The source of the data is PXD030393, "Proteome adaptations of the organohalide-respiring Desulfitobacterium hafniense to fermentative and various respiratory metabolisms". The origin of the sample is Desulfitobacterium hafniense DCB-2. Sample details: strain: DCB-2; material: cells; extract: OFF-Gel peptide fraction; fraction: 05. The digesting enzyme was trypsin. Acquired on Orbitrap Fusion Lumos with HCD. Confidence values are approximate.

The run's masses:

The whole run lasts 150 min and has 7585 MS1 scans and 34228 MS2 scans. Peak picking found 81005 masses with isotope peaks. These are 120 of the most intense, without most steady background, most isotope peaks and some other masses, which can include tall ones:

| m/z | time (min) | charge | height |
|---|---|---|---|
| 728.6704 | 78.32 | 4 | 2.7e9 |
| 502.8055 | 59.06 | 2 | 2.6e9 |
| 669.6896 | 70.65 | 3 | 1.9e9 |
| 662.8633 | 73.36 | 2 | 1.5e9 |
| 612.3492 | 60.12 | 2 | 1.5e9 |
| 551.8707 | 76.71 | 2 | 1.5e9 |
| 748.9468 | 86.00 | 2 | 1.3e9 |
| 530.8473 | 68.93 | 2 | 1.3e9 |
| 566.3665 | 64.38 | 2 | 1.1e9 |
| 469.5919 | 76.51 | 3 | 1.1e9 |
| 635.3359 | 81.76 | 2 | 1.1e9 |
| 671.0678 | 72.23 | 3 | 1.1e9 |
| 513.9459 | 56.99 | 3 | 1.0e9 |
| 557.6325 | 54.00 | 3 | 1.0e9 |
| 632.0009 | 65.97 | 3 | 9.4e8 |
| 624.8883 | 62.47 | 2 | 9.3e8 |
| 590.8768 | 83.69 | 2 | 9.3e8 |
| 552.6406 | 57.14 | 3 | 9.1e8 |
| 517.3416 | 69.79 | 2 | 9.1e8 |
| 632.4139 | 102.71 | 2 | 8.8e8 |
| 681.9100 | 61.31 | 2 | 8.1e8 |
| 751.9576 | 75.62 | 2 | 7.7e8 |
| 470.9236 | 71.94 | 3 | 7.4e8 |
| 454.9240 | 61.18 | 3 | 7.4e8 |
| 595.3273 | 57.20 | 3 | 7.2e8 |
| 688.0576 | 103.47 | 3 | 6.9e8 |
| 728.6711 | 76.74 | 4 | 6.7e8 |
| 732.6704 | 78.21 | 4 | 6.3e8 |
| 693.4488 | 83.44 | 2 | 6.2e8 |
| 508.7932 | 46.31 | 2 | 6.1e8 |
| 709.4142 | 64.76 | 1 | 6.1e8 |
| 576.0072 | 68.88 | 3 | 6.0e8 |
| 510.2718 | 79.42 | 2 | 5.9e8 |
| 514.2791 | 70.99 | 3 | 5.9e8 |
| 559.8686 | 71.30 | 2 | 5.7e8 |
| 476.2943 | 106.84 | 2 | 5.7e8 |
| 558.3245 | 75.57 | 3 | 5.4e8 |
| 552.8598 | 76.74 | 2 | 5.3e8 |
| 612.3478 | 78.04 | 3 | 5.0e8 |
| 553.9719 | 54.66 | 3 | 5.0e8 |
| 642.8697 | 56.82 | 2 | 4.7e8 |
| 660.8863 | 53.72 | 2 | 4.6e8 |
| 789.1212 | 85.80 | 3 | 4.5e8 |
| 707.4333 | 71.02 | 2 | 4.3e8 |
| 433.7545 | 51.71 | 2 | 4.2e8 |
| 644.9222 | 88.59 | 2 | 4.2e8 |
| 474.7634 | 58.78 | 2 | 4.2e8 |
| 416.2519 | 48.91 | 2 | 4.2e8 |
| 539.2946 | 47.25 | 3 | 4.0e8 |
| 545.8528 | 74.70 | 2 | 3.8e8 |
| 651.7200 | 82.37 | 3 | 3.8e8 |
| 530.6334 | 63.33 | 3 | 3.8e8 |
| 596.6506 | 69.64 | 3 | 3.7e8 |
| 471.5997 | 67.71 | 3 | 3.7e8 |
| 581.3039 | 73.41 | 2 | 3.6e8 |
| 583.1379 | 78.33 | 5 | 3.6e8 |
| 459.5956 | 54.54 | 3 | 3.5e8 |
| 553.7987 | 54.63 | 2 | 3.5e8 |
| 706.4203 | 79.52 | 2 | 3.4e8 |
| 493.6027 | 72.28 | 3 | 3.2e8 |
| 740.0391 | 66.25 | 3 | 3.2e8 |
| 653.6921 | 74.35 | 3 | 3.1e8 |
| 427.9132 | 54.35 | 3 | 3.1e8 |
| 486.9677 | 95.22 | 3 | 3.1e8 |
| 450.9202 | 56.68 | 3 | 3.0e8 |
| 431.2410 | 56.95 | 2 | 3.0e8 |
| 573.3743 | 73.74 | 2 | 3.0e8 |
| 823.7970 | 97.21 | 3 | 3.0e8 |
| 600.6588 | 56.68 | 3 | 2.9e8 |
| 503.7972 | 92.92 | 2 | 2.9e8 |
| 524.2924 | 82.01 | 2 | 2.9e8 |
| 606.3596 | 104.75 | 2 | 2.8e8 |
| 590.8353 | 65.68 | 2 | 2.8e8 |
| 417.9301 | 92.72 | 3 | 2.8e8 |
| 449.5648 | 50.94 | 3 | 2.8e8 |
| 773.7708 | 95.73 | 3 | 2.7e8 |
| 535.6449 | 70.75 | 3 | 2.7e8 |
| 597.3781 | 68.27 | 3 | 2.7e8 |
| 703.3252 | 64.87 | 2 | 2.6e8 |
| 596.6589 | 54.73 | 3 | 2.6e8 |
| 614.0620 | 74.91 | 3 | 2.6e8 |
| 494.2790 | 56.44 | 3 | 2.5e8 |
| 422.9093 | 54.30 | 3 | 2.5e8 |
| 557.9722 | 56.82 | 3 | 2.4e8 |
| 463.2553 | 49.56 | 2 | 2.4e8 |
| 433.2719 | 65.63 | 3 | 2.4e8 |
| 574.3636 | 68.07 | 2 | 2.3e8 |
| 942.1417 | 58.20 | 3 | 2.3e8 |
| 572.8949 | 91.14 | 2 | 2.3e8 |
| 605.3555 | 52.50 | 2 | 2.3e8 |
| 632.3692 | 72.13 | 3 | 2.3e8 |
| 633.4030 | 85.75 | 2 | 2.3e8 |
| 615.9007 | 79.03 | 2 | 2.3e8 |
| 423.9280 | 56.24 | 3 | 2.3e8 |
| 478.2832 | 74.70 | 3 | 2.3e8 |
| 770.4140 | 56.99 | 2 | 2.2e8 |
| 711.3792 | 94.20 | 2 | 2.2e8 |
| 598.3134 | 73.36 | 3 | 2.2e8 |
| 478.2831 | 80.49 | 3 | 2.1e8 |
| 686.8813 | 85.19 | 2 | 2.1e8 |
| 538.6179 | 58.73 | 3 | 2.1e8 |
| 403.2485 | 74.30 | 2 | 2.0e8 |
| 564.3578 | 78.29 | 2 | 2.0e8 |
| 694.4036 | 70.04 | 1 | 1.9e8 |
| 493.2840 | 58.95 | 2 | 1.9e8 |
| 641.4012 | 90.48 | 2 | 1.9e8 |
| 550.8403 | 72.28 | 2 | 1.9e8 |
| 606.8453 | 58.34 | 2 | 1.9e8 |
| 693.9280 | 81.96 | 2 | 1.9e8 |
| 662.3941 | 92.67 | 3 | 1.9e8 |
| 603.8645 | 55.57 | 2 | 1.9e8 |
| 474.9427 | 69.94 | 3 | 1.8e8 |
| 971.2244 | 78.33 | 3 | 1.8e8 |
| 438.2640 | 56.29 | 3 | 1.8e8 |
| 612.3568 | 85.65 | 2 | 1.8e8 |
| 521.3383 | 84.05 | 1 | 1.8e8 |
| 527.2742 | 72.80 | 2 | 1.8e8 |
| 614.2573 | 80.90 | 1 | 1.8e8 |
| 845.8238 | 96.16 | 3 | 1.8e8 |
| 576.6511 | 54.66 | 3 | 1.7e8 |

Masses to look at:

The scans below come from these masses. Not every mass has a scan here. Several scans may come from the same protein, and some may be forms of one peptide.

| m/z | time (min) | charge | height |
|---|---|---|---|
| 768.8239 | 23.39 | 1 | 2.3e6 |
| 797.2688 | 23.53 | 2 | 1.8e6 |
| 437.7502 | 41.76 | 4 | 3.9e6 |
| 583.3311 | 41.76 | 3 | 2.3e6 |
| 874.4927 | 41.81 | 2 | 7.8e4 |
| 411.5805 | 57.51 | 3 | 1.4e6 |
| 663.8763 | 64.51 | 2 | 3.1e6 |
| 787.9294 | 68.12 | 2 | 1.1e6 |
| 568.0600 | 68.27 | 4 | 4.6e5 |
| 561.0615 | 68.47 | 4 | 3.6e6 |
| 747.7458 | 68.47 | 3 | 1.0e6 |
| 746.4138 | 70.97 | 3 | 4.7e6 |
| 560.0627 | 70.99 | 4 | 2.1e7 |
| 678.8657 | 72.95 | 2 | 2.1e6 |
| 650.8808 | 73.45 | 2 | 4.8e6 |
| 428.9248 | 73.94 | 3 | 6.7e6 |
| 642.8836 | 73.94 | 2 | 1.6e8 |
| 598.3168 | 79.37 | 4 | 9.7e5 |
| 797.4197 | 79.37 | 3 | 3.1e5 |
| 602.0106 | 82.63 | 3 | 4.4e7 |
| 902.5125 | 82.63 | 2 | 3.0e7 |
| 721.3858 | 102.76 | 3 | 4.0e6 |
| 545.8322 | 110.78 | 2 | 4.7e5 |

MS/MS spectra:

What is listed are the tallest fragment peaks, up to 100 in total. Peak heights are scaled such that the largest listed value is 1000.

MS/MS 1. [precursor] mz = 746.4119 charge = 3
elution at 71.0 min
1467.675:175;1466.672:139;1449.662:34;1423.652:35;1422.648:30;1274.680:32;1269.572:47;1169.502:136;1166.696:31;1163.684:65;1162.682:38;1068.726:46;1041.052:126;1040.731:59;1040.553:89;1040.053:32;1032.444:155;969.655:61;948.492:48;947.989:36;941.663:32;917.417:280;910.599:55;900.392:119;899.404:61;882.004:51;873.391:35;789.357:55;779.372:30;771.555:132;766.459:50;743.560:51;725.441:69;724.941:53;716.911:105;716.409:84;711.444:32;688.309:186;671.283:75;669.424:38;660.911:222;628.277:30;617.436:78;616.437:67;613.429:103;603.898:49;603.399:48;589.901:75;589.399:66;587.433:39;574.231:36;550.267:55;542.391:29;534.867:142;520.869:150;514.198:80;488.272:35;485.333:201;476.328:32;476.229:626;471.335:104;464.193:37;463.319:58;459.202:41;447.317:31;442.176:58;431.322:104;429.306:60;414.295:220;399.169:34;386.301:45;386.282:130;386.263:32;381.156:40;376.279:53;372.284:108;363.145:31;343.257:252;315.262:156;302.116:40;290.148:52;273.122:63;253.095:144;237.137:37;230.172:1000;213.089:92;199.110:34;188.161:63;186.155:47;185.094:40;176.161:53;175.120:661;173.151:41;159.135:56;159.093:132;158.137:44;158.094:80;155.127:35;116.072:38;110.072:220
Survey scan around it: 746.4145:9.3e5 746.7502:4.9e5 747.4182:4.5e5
Sequence: (+229.16)-LAK(+229.16)PTVHDQTPDWDR
Confidence: secure
Protein: Ferredoxin (Dhaf_3310, B8G2H8)
Ion assignments: 110.07 [immonium H] | 158.09 [y1-NH3] | 159.09 [immonium W] | 175.12 [y1] | 185.09 [int(PD-CO)] | 199.11 [int(PT)] | 213.09 [int(PD)] | 230.17 [cleaved tag] | 237.14 [int(VH)] | 253.10 [int(HD)] | 273.12 [y2-NH3] | 290.15 [y2] | 302.12 [int(DW)] | 315.26 [a1] | 343.26 [b1] | 381.16 [int(HDQ)] | 386.28 [b3 2+] | 386.30 [a2] | 399.17 [int(PDW)] | 414.30 [b2] | 429.31 [int(AK(+229.16))] | 459.20 [y3-NH3] | 476.23 [y3] | 476.33 [b5-H2O 2+] | 485.33 [b5 2+] | 514.20 [int(PDWD)] | 534.87 [b6 2+] | 550.27 [int(PTVHD)] | 574.23 [y4-NH3] | 603.40 [b7 2+] | 603.90 [b7 2+ iso1] | 660.91 [b8 2+] | 671.28 [y5-NH3] | 688.31 [y5] | 724.94 [b9 2+] | 725.44 [b9 2+ iso1] | 743.56 [a3] | 766.46 [b10-H2O 2+] | 771.56 [b3] | 789.36 [y6] | 899.40 [y7-H2O] | 900.39 [y7-NH3] | 917.42 [y7] | 941.66 [a5] | 947.99 [y14 2+] | 948.49 [y14 2+ iso1] | 969.66 [b5] | 1032.44 [y8] | 1040.73 [a6] | 1068.73 [b6] | 1169.50 [y9] | 1449.66 [y12-NH3] | 1466.67 [y12] | 1467.68 [y12 iso1]

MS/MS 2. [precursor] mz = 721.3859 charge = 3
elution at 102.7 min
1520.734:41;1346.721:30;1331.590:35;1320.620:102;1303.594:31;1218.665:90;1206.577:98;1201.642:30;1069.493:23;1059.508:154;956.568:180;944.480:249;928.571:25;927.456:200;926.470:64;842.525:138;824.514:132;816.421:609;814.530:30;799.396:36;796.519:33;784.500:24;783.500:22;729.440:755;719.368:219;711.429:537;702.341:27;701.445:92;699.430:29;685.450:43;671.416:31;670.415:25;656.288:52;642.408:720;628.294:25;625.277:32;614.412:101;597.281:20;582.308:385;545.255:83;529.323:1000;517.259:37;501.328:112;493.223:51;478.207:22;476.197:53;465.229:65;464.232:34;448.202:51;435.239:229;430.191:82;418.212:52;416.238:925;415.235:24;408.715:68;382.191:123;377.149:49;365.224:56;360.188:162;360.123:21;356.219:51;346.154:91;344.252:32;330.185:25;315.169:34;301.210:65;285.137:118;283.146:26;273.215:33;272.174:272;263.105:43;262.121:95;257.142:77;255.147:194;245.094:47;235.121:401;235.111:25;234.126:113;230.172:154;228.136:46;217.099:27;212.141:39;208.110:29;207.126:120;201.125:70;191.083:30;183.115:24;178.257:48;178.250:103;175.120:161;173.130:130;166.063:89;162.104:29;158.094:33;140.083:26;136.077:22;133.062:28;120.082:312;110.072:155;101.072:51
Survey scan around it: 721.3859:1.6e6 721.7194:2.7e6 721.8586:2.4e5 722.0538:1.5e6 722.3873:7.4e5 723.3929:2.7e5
Sequence: (+229.16)-ADLISINFDQPHFYPR
Confidence: secure
Protein: 5-methylthioadenosine/S-adenosylhomocysteine deaminase (mtaD, B8FRL9)
Ion assignments: 101.07 [immonium Q] | 110.07 [immonium H] | 120.08 [immonium F] | 136.08 [immonium Y] | 158.09 [y1-NH3] | 173.13 [int(IS-CO)] | 175.12 [y1] | 183.12 [int(IS-H2O)] | 201.13 [int(IS)] | 207.13 [int(PH-CO)] | 228.14 [int(IN)] | 230.17 [cleaved tag] | 234.13 [int(NF-CO)] | 235.11 [int(FD-CO)] | 235.12 [int(PH)] | 255.15 [y2-NH3] | 257.14 [int(HF-CO)] | 262.12 [int(NF)] | 263.11 [int(FD)] | 272.17 [y2] | 273.22 [a1] | 283.15 [y4-NH3 2+] | 285.14 [int(HF)] | 301.21 [b1] | 315.17 [int(SIN)] | 360.19 [y5 2+] | 377.15 [int(NFD)] | 382.19 [int(PHF)] | 408.72 [y6 2+] | 416.24 [b2] | 418.21 [y3-NH3] | 435.24 [y3] | 448.20 [int(HFY)] | 464.23 [y7-NH3 2+] | 478.21 [int(DQPH)] | 501.33 [a3] | 529.32 [b3] | 545.26 [int(PHFY)] | 582.31 [y4] | 614.41 [a4] | 642.41 [b4] | 701.45 [a5] | 702.34 [y5-NH3] | 711.43 [b5-H2O] | 719.37 [y5] | 729.44 [b5] | 799.40 [y6-NH3] | 814.53 [a6] | 816.42 [y6] | 824.51 [b6-H2O] | 842.53 [b6] | 927.46 [y7-NH3] | 928.57 [a7] | 944.48 [y7] | 956.57 [b7] | 1059.51 [y8] | 1201.64 [b9-NH3] | 1206.58 [y9] | 1218.67 [b9] | 1303.59 [y10-NH3] | 1320.62 [y10] | 1346.72 [b10] | 1520.73 [y12]

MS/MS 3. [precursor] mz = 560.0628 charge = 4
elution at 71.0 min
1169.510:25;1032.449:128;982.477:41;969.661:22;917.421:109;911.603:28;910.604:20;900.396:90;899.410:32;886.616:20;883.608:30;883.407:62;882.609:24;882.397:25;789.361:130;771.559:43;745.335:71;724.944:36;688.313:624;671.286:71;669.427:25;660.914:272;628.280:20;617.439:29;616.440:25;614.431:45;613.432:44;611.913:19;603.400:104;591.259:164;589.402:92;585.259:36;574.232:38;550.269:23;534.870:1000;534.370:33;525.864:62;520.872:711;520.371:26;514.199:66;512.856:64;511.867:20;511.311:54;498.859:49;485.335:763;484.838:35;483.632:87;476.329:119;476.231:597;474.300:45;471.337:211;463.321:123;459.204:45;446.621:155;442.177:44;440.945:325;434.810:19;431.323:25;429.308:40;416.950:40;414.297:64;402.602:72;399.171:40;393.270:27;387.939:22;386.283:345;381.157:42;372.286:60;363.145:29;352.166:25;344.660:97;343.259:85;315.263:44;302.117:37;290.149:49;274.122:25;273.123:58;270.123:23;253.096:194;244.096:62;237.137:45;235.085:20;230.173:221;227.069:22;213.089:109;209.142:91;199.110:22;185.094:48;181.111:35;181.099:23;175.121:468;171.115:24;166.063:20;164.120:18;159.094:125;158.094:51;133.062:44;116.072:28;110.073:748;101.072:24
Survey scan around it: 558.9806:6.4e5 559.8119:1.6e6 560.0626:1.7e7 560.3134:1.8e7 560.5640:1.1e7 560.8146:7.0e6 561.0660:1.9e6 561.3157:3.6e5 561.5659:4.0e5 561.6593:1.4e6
Same neutral mass as scan 1, in a different charge state and at about the same time. Shared peaks include scan 1's y1, y2, y3, y5, y6, y7, y8 and y9.
Sequence: (+229.16)-LAK(+229.16)PTVHDQTPDWDR
Confidence: secure
Protein: Ferredoxin (Dhaf_3310, B8G2H8)
Ion assignments: 101.07 [immonium Q] | 110.07 [immonium H] | 158.09 [y1-NH3] | 159.09 [immonium W] | 171.12 [int(PT-CO)] | 175.12 [y1] | 181.10 [int(PT-H2O)] | 185.09 [int(PD-CO)] | 199.11 [int(PT)] | 209.14 [int(VH-CO)] | 213.09 [int(PD)] | 230.17 [cleaved tag] | 237.14 [int(VH)] | 244.10 [int(DQ)] | 253.10 [int(HD)] | 273.12 [y2-NH3] | 274.12 [int(DW-CO)] | 290.15 [y2] | 302.12 [int(DW)] | 315.26 [a1] | 343.26 [b1] | 344.66 [y5 2+] | 352.17 [int(VHD)] | 381.16 [int(HDQ)] | 386.28 [b3 2+] | 399.17 [int(PDW)] | 402.60 [b7 3+] | 414.30 [b2] | 429.31 [int(AK(+229.16))] | 434.81 [b4 2+] | 440.95 [b8 3+] | 459.20 [y3-NH3] | 476.23 [y3] | 476.33 [b5-H2O 2+] | 483.63 [b9 3+] | 485.34 [b5 2+] | 514.20 [int(PDWD)] | 525.86 [b6-H2O 2+] | 534.87 [b6 2+] | 550.27 [int(PTVHD)] | 574.23 [y4-NH3] | 585.26 [y9 2+] | 591.26 [y4] | 603.40 [b7 2+] | 660.91 [b8 2+] | 671.29 [y5-NH3] | 688.31 [y5] | 724.94 [b9 2+] | 771.56 [b3] | 789.36 [y6] | 899.41 [y7-H2O] | 900.40 [y7-NH3] | 917.42 [y7] | 969.66 [b5] | 1032.45 [y8] | 1169.51 [y9]

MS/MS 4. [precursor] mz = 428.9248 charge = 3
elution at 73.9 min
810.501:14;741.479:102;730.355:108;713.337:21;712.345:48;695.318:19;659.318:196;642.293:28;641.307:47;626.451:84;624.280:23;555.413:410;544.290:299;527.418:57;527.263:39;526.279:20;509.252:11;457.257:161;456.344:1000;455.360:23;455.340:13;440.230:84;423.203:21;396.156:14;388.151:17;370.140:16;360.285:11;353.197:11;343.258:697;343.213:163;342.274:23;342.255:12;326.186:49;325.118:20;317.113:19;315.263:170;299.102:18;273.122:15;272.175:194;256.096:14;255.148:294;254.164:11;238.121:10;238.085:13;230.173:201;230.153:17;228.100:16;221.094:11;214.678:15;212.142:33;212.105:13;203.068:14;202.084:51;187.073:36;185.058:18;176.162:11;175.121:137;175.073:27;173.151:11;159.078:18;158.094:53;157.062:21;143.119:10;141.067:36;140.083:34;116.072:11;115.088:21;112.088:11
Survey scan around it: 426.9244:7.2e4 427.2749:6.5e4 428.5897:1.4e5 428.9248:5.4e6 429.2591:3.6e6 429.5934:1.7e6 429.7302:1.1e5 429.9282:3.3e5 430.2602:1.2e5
Sequence: (+229.16)-LIVADSNAPR
Confidence: secure
Protein: Small ribosomal subunit protein bS16 (rpsP, B8FRL6)
Ion assignments: 112.09 [immonium R-NH3] | 158.09 [y1-NH3] | 159.08 [int(AD-CO)] | 175.07 [int(DS-CO)] | 175.12 [y1] | 185.06 [int(DS-H2O)] | 187.07 [int(AD)] | 202.08 [int(SN)] | 203.07 [int(DS)] | 230.17 [cleaved tag] | 254.16 [y2-H2O] | 255.15 [y2-NH3] | 272.18 [y2] | 273.12 [int(SNA)] | 299.10 [int(DSN-H2O)] | 315.26 [a1] | 317.11 [int(DSN)] | 326.19 [y3-NH3] | 343.21 [y3] | 343.26 [b1] | 388.15 [int(ADSN)] | 440.23 [y4-NH3] | 456.34 [b2] | 457.26 [y4] | 526.28 [y5-H2O] | 527.26 [y5-NH3] | 527.42 [a3] | 544.29 [y5] | 555.41 [b3] | 626.45 [b4] | 641.31 [y6-H2O] | 642.29 [y6-NH3] | 659.32 [y6] | 712.35 [y7-H2O] | 730.36 [y7] | 741.48 [b5] | 810.50 [b6-H2O]

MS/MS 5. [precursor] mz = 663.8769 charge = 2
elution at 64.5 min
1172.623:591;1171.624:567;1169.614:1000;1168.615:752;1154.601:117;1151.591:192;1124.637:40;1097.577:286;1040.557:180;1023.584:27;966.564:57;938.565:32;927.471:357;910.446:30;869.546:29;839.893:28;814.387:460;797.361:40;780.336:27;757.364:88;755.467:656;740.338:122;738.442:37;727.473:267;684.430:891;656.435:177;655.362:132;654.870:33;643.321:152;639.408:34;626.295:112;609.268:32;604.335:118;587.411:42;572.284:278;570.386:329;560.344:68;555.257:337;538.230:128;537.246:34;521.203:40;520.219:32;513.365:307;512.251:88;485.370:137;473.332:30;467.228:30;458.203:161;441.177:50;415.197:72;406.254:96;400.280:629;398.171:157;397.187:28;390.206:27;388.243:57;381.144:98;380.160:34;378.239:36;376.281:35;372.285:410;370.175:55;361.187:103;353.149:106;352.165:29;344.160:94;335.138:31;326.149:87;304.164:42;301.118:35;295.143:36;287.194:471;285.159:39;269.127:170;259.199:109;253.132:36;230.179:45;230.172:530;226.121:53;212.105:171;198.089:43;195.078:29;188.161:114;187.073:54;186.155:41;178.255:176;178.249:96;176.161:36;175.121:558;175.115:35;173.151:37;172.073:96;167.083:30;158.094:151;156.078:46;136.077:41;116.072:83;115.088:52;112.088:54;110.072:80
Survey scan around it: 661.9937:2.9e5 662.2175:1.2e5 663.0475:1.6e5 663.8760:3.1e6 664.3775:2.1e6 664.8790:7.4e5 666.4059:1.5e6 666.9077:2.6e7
Sequence: (+229.16)-GLIGNAPNGER
Confidence: secure
Protein: 5-methylthioadenosine/S-adenosylhomocysteine deaminase (mtaD, B8FRL9)
Ion assignments: 112.09 [immonium R-NH3] | 158.09 [y1-NH3] | 172.07 [int(GN)] | 175.12 [y1] | 187.07 [int(GE)] | 212.11 [int(PN)] | 230.17 [cleaved tag] | 259.20 [a1] | 269.13 [int(PNG)] | 285.16 [int(IGN)] | 287.19 [b1] | 301.12 [int(NGE)] | 304.16 [y2] | 344.16 [y3-NH3] | 361.19 [y3] | 372.29 [a2] | 397.19 [int(NAPN)] | 398.17 [int(PNGE)] | 400.28 [b2] | 458.20 [y4-NH3] | 485.37 [a3] | 513.37 [b3] | 555.26 [y5-NH3] | 570.39 [b4] | 572.28 [y5] | 626.30 [y6-NH3] | 643.32 [y6] | 654.87 [precursor-H2O 2+] | 655.36 [precursor-NH3 2+] | 656.44 [a5] | 684.43 [b5] | 727.47 [a6] | 738.44 [b6-NH3] | 740.34 [y7-NH3] | 755.47 [b6] | 757.36 [y7] | 797.36 [y8-NH3] | 814.39 [y8] | 910.45 [y9-NH3] | 927.47 [y9] | 938.57 [a8] | 966.56 [b8] | 1023.58 [b9] | 1040.56 [y10]

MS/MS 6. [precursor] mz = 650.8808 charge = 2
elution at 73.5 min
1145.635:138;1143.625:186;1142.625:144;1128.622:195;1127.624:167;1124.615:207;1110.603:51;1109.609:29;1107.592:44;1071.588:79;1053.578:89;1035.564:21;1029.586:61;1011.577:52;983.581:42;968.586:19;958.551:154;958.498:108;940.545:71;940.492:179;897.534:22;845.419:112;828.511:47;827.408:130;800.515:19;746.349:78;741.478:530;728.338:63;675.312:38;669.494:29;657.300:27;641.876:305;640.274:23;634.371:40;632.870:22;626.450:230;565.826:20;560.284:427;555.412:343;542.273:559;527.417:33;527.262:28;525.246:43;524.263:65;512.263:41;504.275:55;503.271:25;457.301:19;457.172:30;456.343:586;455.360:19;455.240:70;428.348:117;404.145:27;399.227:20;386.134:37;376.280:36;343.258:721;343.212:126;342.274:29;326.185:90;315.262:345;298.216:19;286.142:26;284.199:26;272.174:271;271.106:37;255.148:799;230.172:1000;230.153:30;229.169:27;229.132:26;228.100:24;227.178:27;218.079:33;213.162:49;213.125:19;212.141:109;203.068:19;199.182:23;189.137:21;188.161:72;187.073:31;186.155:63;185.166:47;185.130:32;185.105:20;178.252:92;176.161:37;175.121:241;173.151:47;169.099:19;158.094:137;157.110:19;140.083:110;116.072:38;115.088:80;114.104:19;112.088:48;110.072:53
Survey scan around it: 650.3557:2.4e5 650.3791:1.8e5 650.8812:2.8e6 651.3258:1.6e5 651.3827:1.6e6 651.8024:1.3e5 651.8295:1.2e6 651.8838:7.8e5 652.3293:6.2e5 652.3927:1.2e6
Sequence: no reliable match

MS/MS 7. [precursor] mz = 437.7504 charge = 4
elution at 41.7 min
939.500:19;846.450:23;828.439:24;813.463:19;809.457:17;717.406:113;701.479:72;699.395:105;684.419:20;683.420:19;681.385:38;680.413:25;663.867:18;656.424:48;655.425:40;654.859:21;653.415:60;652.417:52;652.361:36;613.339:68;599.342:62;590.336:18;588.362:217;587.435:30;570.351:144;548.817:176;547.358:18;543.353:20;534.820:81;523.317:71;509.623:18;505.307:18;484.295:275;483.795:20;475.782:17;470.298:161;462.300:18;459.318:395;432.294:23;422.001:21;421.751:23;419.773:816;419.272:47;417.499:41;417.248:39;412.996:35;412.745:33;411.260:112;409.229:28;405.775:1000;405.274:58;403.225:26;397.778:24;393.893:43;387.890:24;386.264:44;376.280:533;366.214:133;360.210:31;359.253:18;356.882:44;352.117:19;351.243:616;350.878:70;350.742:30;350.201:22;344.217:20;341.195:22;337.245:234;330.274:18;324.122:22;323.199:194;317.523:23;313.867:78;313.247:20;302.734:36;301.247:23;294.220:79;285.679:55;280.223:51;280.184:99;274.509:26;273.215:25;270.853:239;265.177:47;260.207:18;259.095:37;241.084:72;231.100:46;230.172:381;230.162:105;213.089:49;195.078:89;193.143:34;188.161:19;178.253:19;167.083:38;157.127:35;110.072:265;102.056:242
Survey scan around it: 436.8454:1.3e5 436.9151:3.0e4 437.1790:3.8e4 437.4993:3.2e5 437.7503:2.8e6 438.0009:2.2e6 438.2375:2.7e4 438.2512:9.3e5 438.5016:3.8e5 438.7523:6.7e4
Sequence: (+229.16)-K(+229.16)NHEEEM(+15.99)K(+229.16)
Confidence: secure
Protein: Keratin, type I cytoskeletal 10 (KRT10, P13645, Homo sapiens) (or a close relative), a common contaminant
Ion assignments: 102.06 [immonium E] | 110.07 [immonium H] | 230.17 [cleaved tag] | 280.18 [b3 3+] | 294.22 [b1 2+] | 323.20 [b4 3+] | 351.24 [b2 2+] | 359.25 [y1-NH3] | 366.21 [b5 3+] | 376.28 [y1] | 409.23 [b6 3+] | 411.26 [b3-NH3 2+] | 419.77 [b3 2+] | 421.75 [precursor-CH4SO 4+] | 422.00 [precursor-CH4SO 4+ iso1] | 459.32 [y2-CH4SO] | 475.78 [b4-NH3 2+] | 484.30 [b4 2+] | 505.31 [y2-H2O] | 523.32 [y2] | 548.82 [b5 2+] | 587.44 [b1] | 588.36 [y3-CH4SO] | 613.34 [b6 2+] | 652.36 [y3] | 701.48 [b2] | 717.41 [y4-CH4SO] | 846.45 [y5-CH4SO]

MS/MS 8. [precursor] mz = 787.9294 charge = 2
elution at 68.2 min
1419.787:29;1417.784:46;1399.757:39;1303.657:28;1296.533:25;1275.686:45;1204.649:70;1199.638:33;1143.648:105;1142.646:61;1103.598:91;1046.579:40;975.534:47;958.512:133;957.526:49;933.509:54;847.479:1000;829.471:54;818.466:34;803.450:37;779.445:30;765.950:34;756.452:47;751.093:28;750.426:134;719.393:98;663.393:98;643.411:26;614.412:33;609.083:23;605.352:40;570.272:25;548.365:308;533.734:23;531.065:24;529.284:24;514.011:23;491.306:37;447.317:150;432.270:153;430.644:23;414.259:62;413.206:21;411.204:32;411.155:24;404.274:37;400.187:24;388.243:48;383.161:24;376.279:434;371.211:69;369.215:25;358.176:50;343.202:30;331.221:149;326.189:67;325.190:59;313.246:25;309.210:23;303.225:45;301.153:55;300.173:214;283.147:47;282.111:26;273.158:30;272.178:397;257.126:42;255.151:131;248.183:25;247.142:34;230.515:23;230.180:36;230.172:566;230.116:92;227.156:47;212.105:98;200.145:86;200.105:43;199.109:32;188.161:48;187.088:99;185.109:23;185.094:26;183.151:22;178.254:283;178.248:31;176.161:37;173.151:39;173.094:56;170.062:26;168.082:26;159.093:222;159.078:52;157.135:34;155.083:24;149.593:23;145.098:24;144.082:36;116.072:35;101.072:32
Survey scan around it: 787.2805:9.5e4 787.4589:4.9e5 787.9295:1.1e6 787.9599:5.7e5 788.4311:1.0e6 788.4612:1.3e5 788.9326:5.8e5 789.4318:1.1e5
Sequence: WLATGAQPSDTAK(+229.16)
Confidence: secure
Protein: Small ribosomal subunit protein bS16 (rpsP, B8FRL6)
Ion assignments: 101.07 [immonium Q] | 145.10 [int(AT-CO)] | 155.08 [int(AT-H2O)] | 159.08 [int(TG)] | 159.09 [immonium W] | 173.09 [int(AT)] | 185.09 [int(PS)] | 200.11 [int(AQ)] | 212.11 [int(ATG-H2O)] | 230.12 [int(ATG)] | 230.17 [cleaved tag] | 257.13 [int(GAQ)] | 272.18 [a2] | 300.17 [b2] | 301.15 [int(ATGA)] | 343.20 [int(LATG)] | 358.18 [int(TGAQ)] | 371.21 [b3] | 376.28 [y1] | 447.32 [y2] | 529.28 [b5] | 548.37 [y3] | 663.39 [y4] | 750.43 [y5] | 829.47 [y6-H2O] | 847.48 [y6] | 957.53 [y7-H2O] | 958.51 [y7-NH3] | 975.53 [y7] | 1046.58 [y8] | 1103.60 [y9] | 1204.65 [y10] | 1275.69 [y11]

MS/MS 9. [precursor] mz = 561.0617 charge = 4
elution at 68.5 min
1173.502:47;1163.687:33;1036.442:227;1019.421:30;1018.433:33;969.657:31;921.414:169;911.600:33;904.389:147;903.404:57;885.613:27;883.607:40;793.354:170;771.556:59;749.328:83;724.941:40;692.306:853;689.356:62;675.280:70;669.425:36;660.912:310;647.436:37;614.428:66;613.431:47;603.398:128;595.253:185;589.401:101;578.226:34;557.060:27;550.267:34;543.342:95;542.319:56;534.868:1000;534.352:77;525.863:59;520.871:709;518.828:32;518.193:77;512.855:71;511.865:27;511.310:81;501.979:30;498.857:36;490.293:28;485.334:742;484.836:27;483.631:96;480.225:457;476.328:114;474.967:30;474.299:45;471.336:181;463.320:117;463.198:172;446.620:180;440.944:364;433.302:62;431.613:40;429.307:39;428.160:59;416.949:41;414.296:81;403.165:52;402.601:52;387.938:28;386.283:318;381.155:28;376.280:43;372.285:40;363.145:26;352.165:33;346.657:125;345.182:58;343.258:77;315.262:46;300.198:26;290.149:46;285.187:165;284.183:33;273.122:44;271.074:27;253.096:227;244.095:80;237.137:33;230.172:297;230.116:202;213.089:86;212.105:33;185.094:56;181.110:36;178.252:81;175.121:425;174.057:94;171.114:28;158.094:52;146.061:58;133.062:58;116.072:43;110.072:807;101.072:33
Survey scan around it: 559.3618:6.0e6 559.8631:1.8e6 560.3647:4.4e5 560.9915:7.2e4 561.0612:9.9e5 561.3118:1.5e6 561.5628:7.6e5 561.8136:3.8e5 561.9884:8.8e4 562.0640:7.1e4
Compared with scan 3, the neutral mass is about 4.00 Da heavier. Recurring here: that scan's b7 2+, b7 3+, b8 2+, b8 3+, b9 2+, b9 3+, y1 and y2. Moved by the same mass, divided by the ion's charge: scan 3's y3 to 480.23, y4 to 595.25, y5 to 692.31, y5 2+ to 346.66, y6 to 793.35.
Sequence: (+229.16)-LAK(+229.16)PTVHDQTPDW(+3.99)DR
Confidence: probable
Protein: Ferredoxin (Dhaf_3310, B8G2H8)
Ion assignments: 101.07 [immonium Q] | 110.07 [immonium H] | 158.09 [y1-NH3] | 175.12 [y1] | 185.09 [int(PD-CO)] | 212.11 [int(QT-H2O)] | 213.09 [int(PD)] | 230.12 [int(QT)] | 230.17 [cleaved tag] | 237.14 [int(VH)] | 244.10 [int(DQ)] | 253.10 [int(HD)] | 273.12 [y2-NH3] | 290.15 [y2] | 315.26 [a1] | 343.26 [b1] | 346.66 [y5 2+] | 352.17 [int(VHD)] | 381.16 [int(HDQ)] | 386.28 [b3 2+] | 402.60 [b7 3+] | 403.17 [int(PDW(+3.99))] | 414.30 [b2] | 429.31 [int(AK(+229.16))] | 440.94 [b8 3+] | 463.20 [y3-NH3] | 476.33 [b5-H2O 2+] | 480.23 [y3] | 483.63 [b9 3+] | 485.33 [b5 2+] | 518.19 [int(PDW(+3.99)D)] | 525.86 [b6-H2O 2+] | 534.87 [b6 2+] | 550.27 [int(PTVHD)] | 578.23 [y4-NH3] | 595.25 [y4] | 603.40 [b7 2+] | 660.91 [b8 2+] | 675.28 [y5-NH3] | 692.31 [y5] | 724.94 [b9 2+] | 771.56 [b3] | 793.35 [y6] | 903.40 [y7-H2O] | 904.39 [y7-NH3] | 921.41 [y7] | 969.66 [b5] | 1018.43 [y8-H2O] | 1019.42 [y8-NH3] | 1036.44 [y8] | 1173.50 [y9]

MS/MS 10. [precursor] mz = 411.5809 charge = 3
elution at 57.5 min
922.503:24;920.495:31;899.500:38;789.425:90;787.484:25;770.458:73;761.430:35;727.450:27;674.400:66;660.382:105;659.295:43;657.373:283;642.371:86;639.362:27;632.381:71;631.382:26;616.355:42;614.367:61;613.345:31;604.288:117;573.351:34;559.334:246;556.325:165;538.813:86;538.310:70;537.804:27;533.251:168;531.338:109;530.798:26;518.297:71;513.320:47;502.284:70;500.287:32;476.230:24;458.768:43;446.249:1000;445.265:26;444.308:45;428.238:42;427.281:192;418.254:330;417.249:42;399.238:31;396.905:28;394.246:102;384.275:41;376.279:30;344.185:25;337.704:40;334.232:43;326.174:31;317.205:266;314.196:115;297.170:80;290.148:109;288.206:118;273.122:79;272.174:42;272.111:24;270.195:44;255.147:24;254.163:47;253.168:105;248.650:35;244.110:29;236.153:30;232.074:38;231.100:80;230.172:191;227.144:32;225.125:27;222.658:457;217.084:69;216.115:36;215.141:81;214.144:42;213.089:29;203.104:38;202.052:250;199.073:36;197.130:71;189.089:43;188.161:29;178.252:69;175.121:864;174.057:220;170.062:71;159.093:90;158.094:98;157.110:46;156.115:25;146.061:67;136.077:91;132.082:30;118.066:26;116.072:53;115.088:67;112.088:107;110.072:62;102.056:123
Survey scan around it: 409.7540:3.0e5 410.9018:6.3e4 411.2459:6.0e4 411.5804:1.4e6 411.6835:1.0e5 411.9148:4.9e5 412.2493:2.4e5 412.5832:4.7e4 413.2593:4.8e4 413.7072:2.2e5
Sequence: (+229.16)-SEITELRR
Confidence: secure
Protein: Keratin, type I cytoskeletal 10 (KRT10, P13645, Homo sapiens) (or a close relative), a common contaminant
Ion assignments: 102.06 [immonium E] | 112.09 [immonium R-NH3] | 157.11 [y1-H2O] | 158.09 [y1-NH3] | 175.12 [y1] | 197.13 [int(IT-H2O)] | 203.10 [int(TE-CO)] | 213.09 [int(TE-H2O)] | 214.14 [y3-NH3 2+] | 215.14 [int(IT)] | 222.66 [y3 2+] | 230.17 [cleaved tag] | 231.10 [int(TE)] | 270.20 [int(LR)] | 314.20 [y2-NH3] | 317.21 [b1] | 326.17 [int(EIT-H2O)] | 337.70 [y5 2+] | 344.19 [int(EIT)] | 394.25 [y6 2+] | 399.24 [int(ELR)] | 418.25 [a2] | 427.28 [y3-NH3] | 428.24 [b2-H2O] | 444.31 [y3] | 446.25 [b2] | 458.77 [y7 2+] | 500.29 [int(TELR)] | 531.34 [a3] | 556.33 [y4-NH3] | 559.33 [b3] | 573.35 [y4] | 642.37 [b4-H2O] | 657.37 [y5-NH3] | 660.38 [b4] | 674.40 [y5] | 761.43 [a5] | 770.46 [y6-NH3] | 787.48 [y6] | 789.43 [b5] | 899.50 [y7-NH3]

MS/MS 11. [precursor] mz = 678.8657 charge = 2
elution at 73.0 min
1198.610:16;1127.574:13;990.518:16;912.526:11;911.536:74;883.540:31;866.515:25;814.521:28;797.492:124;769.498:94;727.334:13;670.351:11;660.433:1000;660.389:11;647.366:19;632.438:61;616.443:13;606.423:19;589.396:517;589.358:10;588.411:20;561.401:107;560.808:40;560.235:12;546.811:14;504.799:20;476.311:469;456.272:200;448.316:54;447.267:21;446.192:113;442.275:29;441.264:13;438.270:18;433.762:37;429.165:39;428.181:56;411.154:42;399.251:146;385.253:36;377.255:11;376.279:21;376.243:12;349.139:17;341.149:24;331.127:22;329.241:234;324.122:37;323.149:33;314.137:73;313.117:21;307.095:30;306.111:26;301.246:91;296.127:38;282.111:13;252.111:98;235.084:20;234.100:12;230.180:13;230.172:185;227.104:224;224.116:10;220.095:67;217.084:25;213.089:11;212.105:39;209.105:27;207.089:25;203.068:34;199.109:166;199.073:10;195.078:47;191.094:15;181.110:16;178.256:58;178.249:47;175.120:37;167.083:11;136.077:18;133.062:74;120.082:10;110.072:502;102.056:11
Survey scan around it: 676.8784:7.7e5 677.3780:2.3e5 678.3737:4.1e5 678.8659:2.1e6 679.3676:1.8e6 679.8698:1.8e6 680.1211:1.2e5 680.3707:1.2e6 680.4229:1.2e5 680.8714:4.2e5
Sequence: (+229.16)-VFIAHNPESN
Confidence: secure
Protein: 5-methylthioadenosine/S-adenosylhomocysteine deaminase (mtaD, B8FRL9)
Ion assignments: 102.06 [immonium E] | 110.07 [immonium H] | 120.08 [immonium F] | 133.06 [y1] | 181.11 [int(AH-CO)] | 199.07 [int(ES-H2O)] | 199.11 [int(PE-CO)] | 203.07 [y2-NH3] | 209.11 [int(AH)] | 212.11 [int(NP)] | 217.08 [int(ES)] | 220.10 [y2] | 224.12 [int(HN-CO)] | 227.10 [int(PE)] | 230.17 [cleaved tag] | 252.11 [int(HN)] | 296.13 [int(PES-H2O)] | 301.25 [a1] | 314.14 [int(PES)] | 323.15 [int(AHN)] | 329.24 [b1] | 331.13 [y3-H2O] | 341.15 [int(NPE)] | 349.14 [y3] | 399.25 [b5 2+] | 428.18 [y4-H2O] | 429.17 [y4-NH3] | 446.19 [y4] | 447.27 [b6-H2O 2+] | 448.32 [a2] | 456.27 [b6 2+] | 476.31 [b2] | 504.80 [b7 2+] | 560.24 [y5] | 560.81 [b8-NH3 2+] | 561.40 [a3] | 589.40 [b3] | 632.44 [a4] | 660.43 [b4] | 670.35 [precursor-NH3 2+] | 769.50 [a5] | 797.49 [b5] | 883.54 [a6] | 911.54 [b6]

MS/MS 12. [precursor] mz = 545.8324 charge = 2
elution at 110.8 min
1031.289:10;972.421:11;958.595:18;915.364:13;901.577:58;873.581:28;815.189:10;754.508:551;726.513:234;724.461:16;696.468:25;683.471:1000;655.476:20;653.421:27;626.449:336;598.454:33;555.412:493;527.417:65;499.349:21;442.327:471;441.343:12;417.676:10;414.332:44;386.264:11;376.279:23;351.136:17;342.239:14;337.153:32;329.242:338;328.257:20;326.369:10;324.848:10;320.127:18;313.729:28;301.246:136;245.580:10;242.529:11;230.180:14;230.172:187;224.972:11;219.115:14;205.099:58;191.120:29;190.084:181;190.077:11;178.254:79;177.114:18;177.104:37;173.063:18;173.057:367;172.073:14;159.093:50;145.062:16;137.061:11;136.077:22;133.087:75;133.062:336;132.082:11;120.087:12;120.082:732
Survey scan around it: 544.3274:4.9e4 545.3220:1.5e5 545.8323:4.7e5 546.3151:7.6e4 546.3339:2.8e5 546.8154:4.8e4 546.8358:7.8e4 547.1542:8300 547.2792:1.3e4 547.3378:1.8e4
Sequence: (+229.16)-VLLAGAFGN
Confidence: secure
Protein: Ferredoxin (Dhaf_3310, B8G2H8)
Ion assignments: 120.08 [immonium F] | 133.06 [y1] | 172.07 [y2-H2O] | 173.06 [y2-NH3] | 177.10 [int(FG-CO)] | 190.08 [y2] | 191.12 [int(AF-CO)] | 205.10 [int(FG)] | 219.12 [int(AF)] | 230.17 [cleaved tag] | 301.25 [a1] | 320.13 [y3-NH3] | 329.24 [b1] | 337.15 [y3] | 414.33 [a2] | 442.33 [b2] | 527.42 [a3] | 555.41 [b3] | 598.45 [a4] | 626.45 [b4] | 655.48 [a5] | 683.47 [b5] | 726.51 [a6] | 754.51 [b6] | 873.58 [a7] | 901.58 [b7] | 958.60 [b8]

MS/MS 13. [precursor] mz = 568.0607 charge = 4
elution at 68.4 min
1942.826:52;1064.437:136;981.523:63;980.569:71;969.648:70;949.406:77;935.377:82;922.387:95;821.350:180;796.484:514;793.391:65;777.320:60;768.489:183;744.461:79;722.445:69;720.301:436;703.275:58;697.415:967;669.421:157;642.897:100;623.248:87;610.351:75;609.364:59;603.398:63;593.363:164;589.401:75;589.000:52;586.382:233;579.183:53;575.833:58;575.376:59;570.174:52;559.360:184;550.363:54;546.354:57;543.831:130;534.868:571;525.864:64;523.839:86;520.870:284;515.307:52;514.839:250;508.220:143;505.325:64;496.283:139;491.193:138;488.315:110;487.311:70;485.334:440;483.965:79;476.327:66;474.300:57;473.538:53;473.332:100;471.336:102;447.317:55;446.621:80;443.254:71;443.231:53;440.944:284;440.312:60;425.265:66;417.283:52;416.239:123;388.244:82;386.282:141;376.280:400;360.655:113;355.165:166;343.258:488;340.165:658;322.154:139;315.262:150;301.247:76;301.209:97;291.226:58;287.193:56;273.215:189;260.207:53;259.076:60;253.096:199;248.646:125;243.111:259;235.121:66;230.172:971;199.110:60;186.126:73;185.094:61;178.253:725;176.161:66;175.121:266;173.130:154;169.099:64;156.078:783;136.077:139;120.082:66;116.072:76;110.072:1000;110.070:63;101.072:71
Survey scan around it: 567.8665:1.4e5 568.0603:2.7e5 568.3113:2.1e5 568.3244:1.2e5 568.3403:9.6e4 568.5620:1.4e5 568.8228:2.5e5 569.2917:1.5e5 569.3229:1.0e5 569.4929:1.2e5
Relative to scan 3, this peptide measures about 31.99 Da heavier. Recurring here: that scan's b1, b3 2+, b5 2+, b6 2+, b7 2+, b8 3+ and y1. Shifted by that mass, divided by the ion's charge: scan 3's y3 to 508.22, y4 to 623.25, y5 to 720.30, y5 2+ to 360.66, y6 to 821.35.
Sequence: (+229.16)-LAK(+229.16)PTVHDQTPDW(+31.99)DR
Confidence: probable
Protein: Ferredoxin (Dhaf_3310, B8G2H8)
Ion assignments: 101.07 [immonium Q] | 110.07 [immonium H] | 175.12 [y1] | 230.17 [cleaved tag] | 315.26 [a1] | 343.26 [b1] | 360.66 [y5 2+] | 386.28 [b3 2+] | 440.94 [b8 3+] | 476.33 [b5-H2O 2+] | 485.33 [b5 2+] | 491.19 [y3-NH3] | 508.22 [y3] | 525.86 [b6-H2O 2+] | 534.87 [b6 2+] | 603.40 [b7 2+] | 623.25 [y4] | 703.28 [y5-NH3] | 720.30 [y5] | 821.35 [y6] | 949.41 [y7] | 1064.44 [y8]

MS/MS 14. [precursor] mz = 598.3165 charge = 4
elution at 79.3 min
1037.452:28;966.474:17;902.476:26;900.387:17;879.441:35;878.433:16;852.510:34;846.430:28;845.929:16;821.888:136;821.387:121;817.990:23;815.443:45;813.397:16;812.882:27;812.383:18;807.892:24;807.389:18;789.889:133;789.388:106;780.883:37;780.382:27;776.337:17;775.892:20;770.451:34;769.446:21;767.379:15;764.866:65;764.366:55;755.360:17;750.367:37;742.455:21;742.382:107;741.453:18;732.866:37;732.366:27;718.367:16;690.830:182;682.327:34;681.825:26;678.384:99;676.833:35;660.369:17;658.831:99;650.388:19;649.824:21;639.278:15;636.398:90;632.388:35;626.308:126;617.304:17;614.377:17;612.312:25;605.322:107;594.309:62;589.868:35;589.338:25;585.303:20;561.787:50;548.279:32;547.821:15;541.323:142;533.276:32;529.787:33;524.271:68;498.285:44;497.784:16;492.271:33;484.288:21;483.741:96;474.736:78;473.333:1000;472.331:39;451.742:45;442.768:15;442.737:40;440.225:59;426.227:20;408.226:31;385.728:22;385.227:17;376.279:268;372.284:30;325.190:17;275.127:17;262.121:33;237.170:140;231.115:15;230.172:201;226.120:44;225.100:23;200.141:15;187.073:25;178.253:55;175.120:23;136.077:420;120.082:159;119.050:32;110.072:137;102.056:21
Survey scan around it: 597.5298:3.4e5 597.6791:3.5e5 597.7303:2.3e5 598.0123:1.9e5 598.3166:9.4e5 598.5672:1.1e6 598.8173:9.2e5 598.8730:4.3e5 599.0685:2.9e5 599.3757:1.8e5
Sequence: (+229.16)-M(+15.99)IDHHSVGEEFNLYPK(+229.16)
Confidence: secure
Protein: Class II aldolase/adducin family protein (Dhaf_3420, B8FPK6)
Ion assignments: 102.06 [immonium E] | 110.07 [immonium H] | 120.08 [immonium F] | 136.08 [immonium Y] | 187.07 [int(GE)] | 225.10 [int(HS)] | 230.17 [cleaved tag] | 237.17 [y2 2+] | 262.12 [int(FN)] | 275.13 [int(HH)] | 376.28 [y1] | 440.23 [b5 2+] | 473.33 [y2] | 474.74 [b6-H2O 2+] | 483.74 [b6 2+] | 524.27 [b7-H2O 2+] | 533.28 [b7 2+] | 541.32 [b3-CH4SO] | 561.79 [b8 2+] | 605.32 [b3] | 617.30 [b9-H2O 2+] | 626.31 [b9 2+] | 636.40 [y3] | 678.38 [b4-CH4SO] | 681.83 [b10-H2O 2+] | 682.33 [b10-H2O 2+ iso1] | 690.83 [b10 2+] | 742.38 [b4] | 755.36 [b11-H2O 2+] | 764.37 [b11 2+] | 764.87 [b11 2+ iso1] | 812.38 [b12-H2O 2+] | 812.88 [b12-NH3 2+] | 815.44 [b5-CH4SO] | 821.39 [b12 2+] | 821.89 [b12 2+ iso1] | 879.44 [b5] | 902.48 [b6-CH4SO] | 966.47 [b6]

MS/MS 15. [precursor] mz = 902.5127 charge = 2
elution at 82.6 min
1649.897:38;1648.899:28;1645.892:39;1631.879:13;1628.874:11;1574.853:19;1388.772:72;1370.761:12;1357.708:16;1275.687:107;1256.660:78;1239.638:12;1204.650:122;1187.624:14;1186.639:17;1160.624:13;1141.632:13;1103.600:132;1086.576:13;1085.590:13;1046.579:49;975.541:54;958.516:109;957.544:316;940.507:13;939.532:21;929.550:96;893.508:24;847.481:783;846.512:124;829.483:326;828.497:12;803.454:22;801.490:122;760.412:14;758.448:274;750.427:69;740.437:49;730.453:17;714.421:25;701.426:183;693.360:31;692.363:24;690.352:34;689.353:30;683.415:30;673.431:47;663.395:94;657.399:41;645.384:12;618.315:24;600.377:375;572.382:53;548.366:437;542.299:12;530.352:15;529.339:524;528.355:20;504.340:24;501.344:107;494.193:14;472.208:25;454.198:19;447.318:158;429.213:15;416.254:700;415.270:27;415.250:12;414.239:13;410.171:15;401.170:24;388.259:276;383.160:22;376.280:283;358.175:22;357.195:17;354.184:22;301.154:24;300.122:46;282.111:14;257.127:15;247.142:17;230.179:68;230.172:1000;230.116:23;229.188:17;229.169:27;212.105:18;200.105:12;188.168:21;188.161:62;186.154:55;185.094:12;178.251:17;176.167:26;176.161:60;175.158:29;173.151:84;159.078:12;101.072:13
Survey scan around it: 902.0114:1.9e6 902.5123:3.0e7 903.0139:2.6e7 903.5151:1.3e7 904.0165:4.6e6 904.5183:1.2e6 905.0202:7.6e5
Compared with scan 8, the neutral mass is about 229.17 Da heavier. Recurring here: that scan's y4, y5, y6, y7, y8, y9, y10 and y11. Shifted by that mass: that scan's b2 to 529.34, b3 to 600.38, b5 to 758.45.
Sequence: (+229.16)-WLATGAQPSDTAK(+229.16)
Confidence: secure
Protein: Small ribosomal subunit protein bS16 (rpsP, B8FRL6)
Ion assignments: 101.07 [immonium Q] | 159.08 [int(TG)] | 185.09 [int(PS)] | 200.11 [int(AQ)] | 212.11 [int(ATG-H2O)] | 230.12 [int(ATG)] | 230.17 [cleaved tag] | 257.13 [int(GAQ)] | 282.11 [int(PSD-H2O)] | 300.12 [int(PSD)] | 301.15 [int(ATGA)] | 358.18 [int(TGAQ)] | 376.28 [y1] | 388.26 [a1] | 401.17 [int(PSDT)] | 416.25 [b1] | 447.32 [y2] | 472.21 [int(PSDTA)] | 501.34 [a2] | 529.34 [b2] | 530.35 [y3-H2O] | 548.37 [y3] | 572.38 [a3] | 600.38 [b3] | 645.38 [y4-H2O] | 663.40 [y4] | 673.43 [a4] | 683.42 [b4-H2O] | 701.43 [b4] | 730.45 [a5] | 740.44 [b5-H2O] | 750.43 [y5] | 758.45 [b5] | 801.49 [a6] | 829.48 [b6] | 847.48 [y6] | 893.51 [precursor-H2O 2+] | 929.55 [a7] | 939.53 [b7-H2O] | 957.54 [b7] | 958.52 [y7-NH3] | 975.54 [y7] | 1046.58 [y8] | 1085.59 [y9-H2O] | 1086.58 [y9-NH3] | 1103.60 [y9] | 1141.63 [b9] | 1186.64 [y10-H2O] | 1187.62 [y10-NH3] | 1204.65 [y10] | 1239.64 [b10-NH3] | 1256.66 [b10] | 1275.69 [y11] | 1357.71 [b11] | 1370.76 [y12-H2O] | 1388.77 [y12]

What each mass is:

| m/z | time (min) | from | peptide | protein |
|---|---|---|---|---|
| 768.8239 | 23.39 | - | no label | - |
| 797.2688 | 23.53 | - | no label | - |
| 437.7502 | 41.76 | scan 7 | (+229.16)-K(+229.16)NHEEEM(+15.99)K(+229.16) | KRT10 of Homo sapiens (or a close relative), a contaminant |
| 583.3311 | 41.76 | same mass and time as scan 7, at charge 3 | (+229.16)-K(+229.16)NHEEEM(+15.99)K(+229.16) | KRT10 of Homo sapiens (or a close relative), a contaminant |
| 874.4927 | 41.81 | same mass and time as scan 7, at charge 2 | (+229.16)-K(+229.16)NHEEEM(+15.99)K(+229.16) | KRT10 of Homo sapiens (or a close relative), a contaminant |
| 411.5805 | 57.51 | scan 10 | (+229.16)-SEITELRR | KRT10 of Homo sapiens (or a close relative), a contaminant |
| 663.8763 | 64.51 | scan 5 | (+229.16)-GLIGNAPNGER | mtaD |
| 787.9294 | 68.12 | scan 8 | WLATGAQPSDTAK(+229.16) | rpsP |
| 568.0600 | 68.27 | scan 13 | (+229.16)-LAK(+229.16)PTVHDQTPDW(+31.99)DR | Ferredoxin (B8G2H8) |
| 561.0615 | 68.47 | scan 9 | (+229.16)-LAK(+229.16)PTVHDQTPDW(+3.99)DR | Ferredoxin (B8G2H8) |
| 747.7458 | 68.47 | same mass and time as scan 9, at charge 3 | (+229.16)-LAK(+229.16)PTVHDQTPDW(+3.99)DR | Ferredoxin (B8G2H8) |
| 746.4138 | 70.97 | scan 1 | (+229.16)-LAK(+229.16)PTVHDQTPDWDR | Ferredoxin (B8G2H8) |
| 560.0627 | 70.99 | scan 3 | (+229.16)-LAK(+229.16)PTVHDQTPDWDR | Ferredoxin (B8G2H8) |
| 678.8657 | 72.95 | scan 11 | (+229.16)-VFIAHNPESN | mtaD |
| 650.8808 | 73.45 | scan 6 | no label | - |
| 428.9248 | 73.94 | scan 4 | (+229.16)-LIVADSNAPR | rpsP |
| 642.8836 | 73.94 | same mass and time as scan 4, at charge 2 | (+229.16)-LIVADSNAPR | rpsP |
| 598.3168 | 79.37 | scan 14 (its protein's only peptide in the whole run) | (+229.16)-M(+15.99)IDHHSVGEEFNLYPK(+229.16) | Class II aldolase/adducin family protein (B8FPK6) (rests on one peptide) |
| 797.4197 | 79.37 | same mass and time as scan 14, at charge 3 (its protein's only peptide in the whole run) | (+229.16)-M(+15.99)IDHHSVGEEFNLYPK(+229.16) | Class II aldolase/adducin family protein (B8FPK6) (rests on one peptide) |
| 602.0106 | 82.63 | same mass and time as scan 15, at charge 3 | (+229.16)-WLATGAQPSDTAK(+229.16) | rpsP |
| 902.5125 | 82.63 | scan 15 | (+229.16)-WLATGAQPSDTAK(+229.16) | rpsP |
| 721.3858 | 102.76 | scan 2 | (+229.16)-ADLISINFDQPHFYPR | mtaD |
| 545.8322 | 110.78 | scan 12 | (+229.16)-VLLAGAFGN | Ferredoxin (B8G2H8) |

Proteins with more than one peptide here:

- Scans 1, 3, 9, 12 and 13: 2 peptides of Ferredoxin (Dhaf_3310, B8G2H8). These scans cover residues 121-135 and 525-533 of its 608 residues.
- Scans 2, 5 and 11: 3 peptides of 5-methylthioadenosine/S-adenosylhomocysteine deaminase (mtaD, B8FRL9). These scans cover residues 148-158, 266-275 and 361-376 of its 431 residues.
- Scans 4, 8 and 15: 2 peptides of Small ribosomal subunit protein bS16 (rpsP, B8FRL6). These scans cover residues 20-29 and 59-71 of its 88 residues.
- Scans 7 and 10: 2 peptides of Keratin, type I cytoskeletal 10 (KRT10, P13645, Homo sapiens), a common contaminant. These scans cover residues 285-292 and 363-370 of its 584 residues.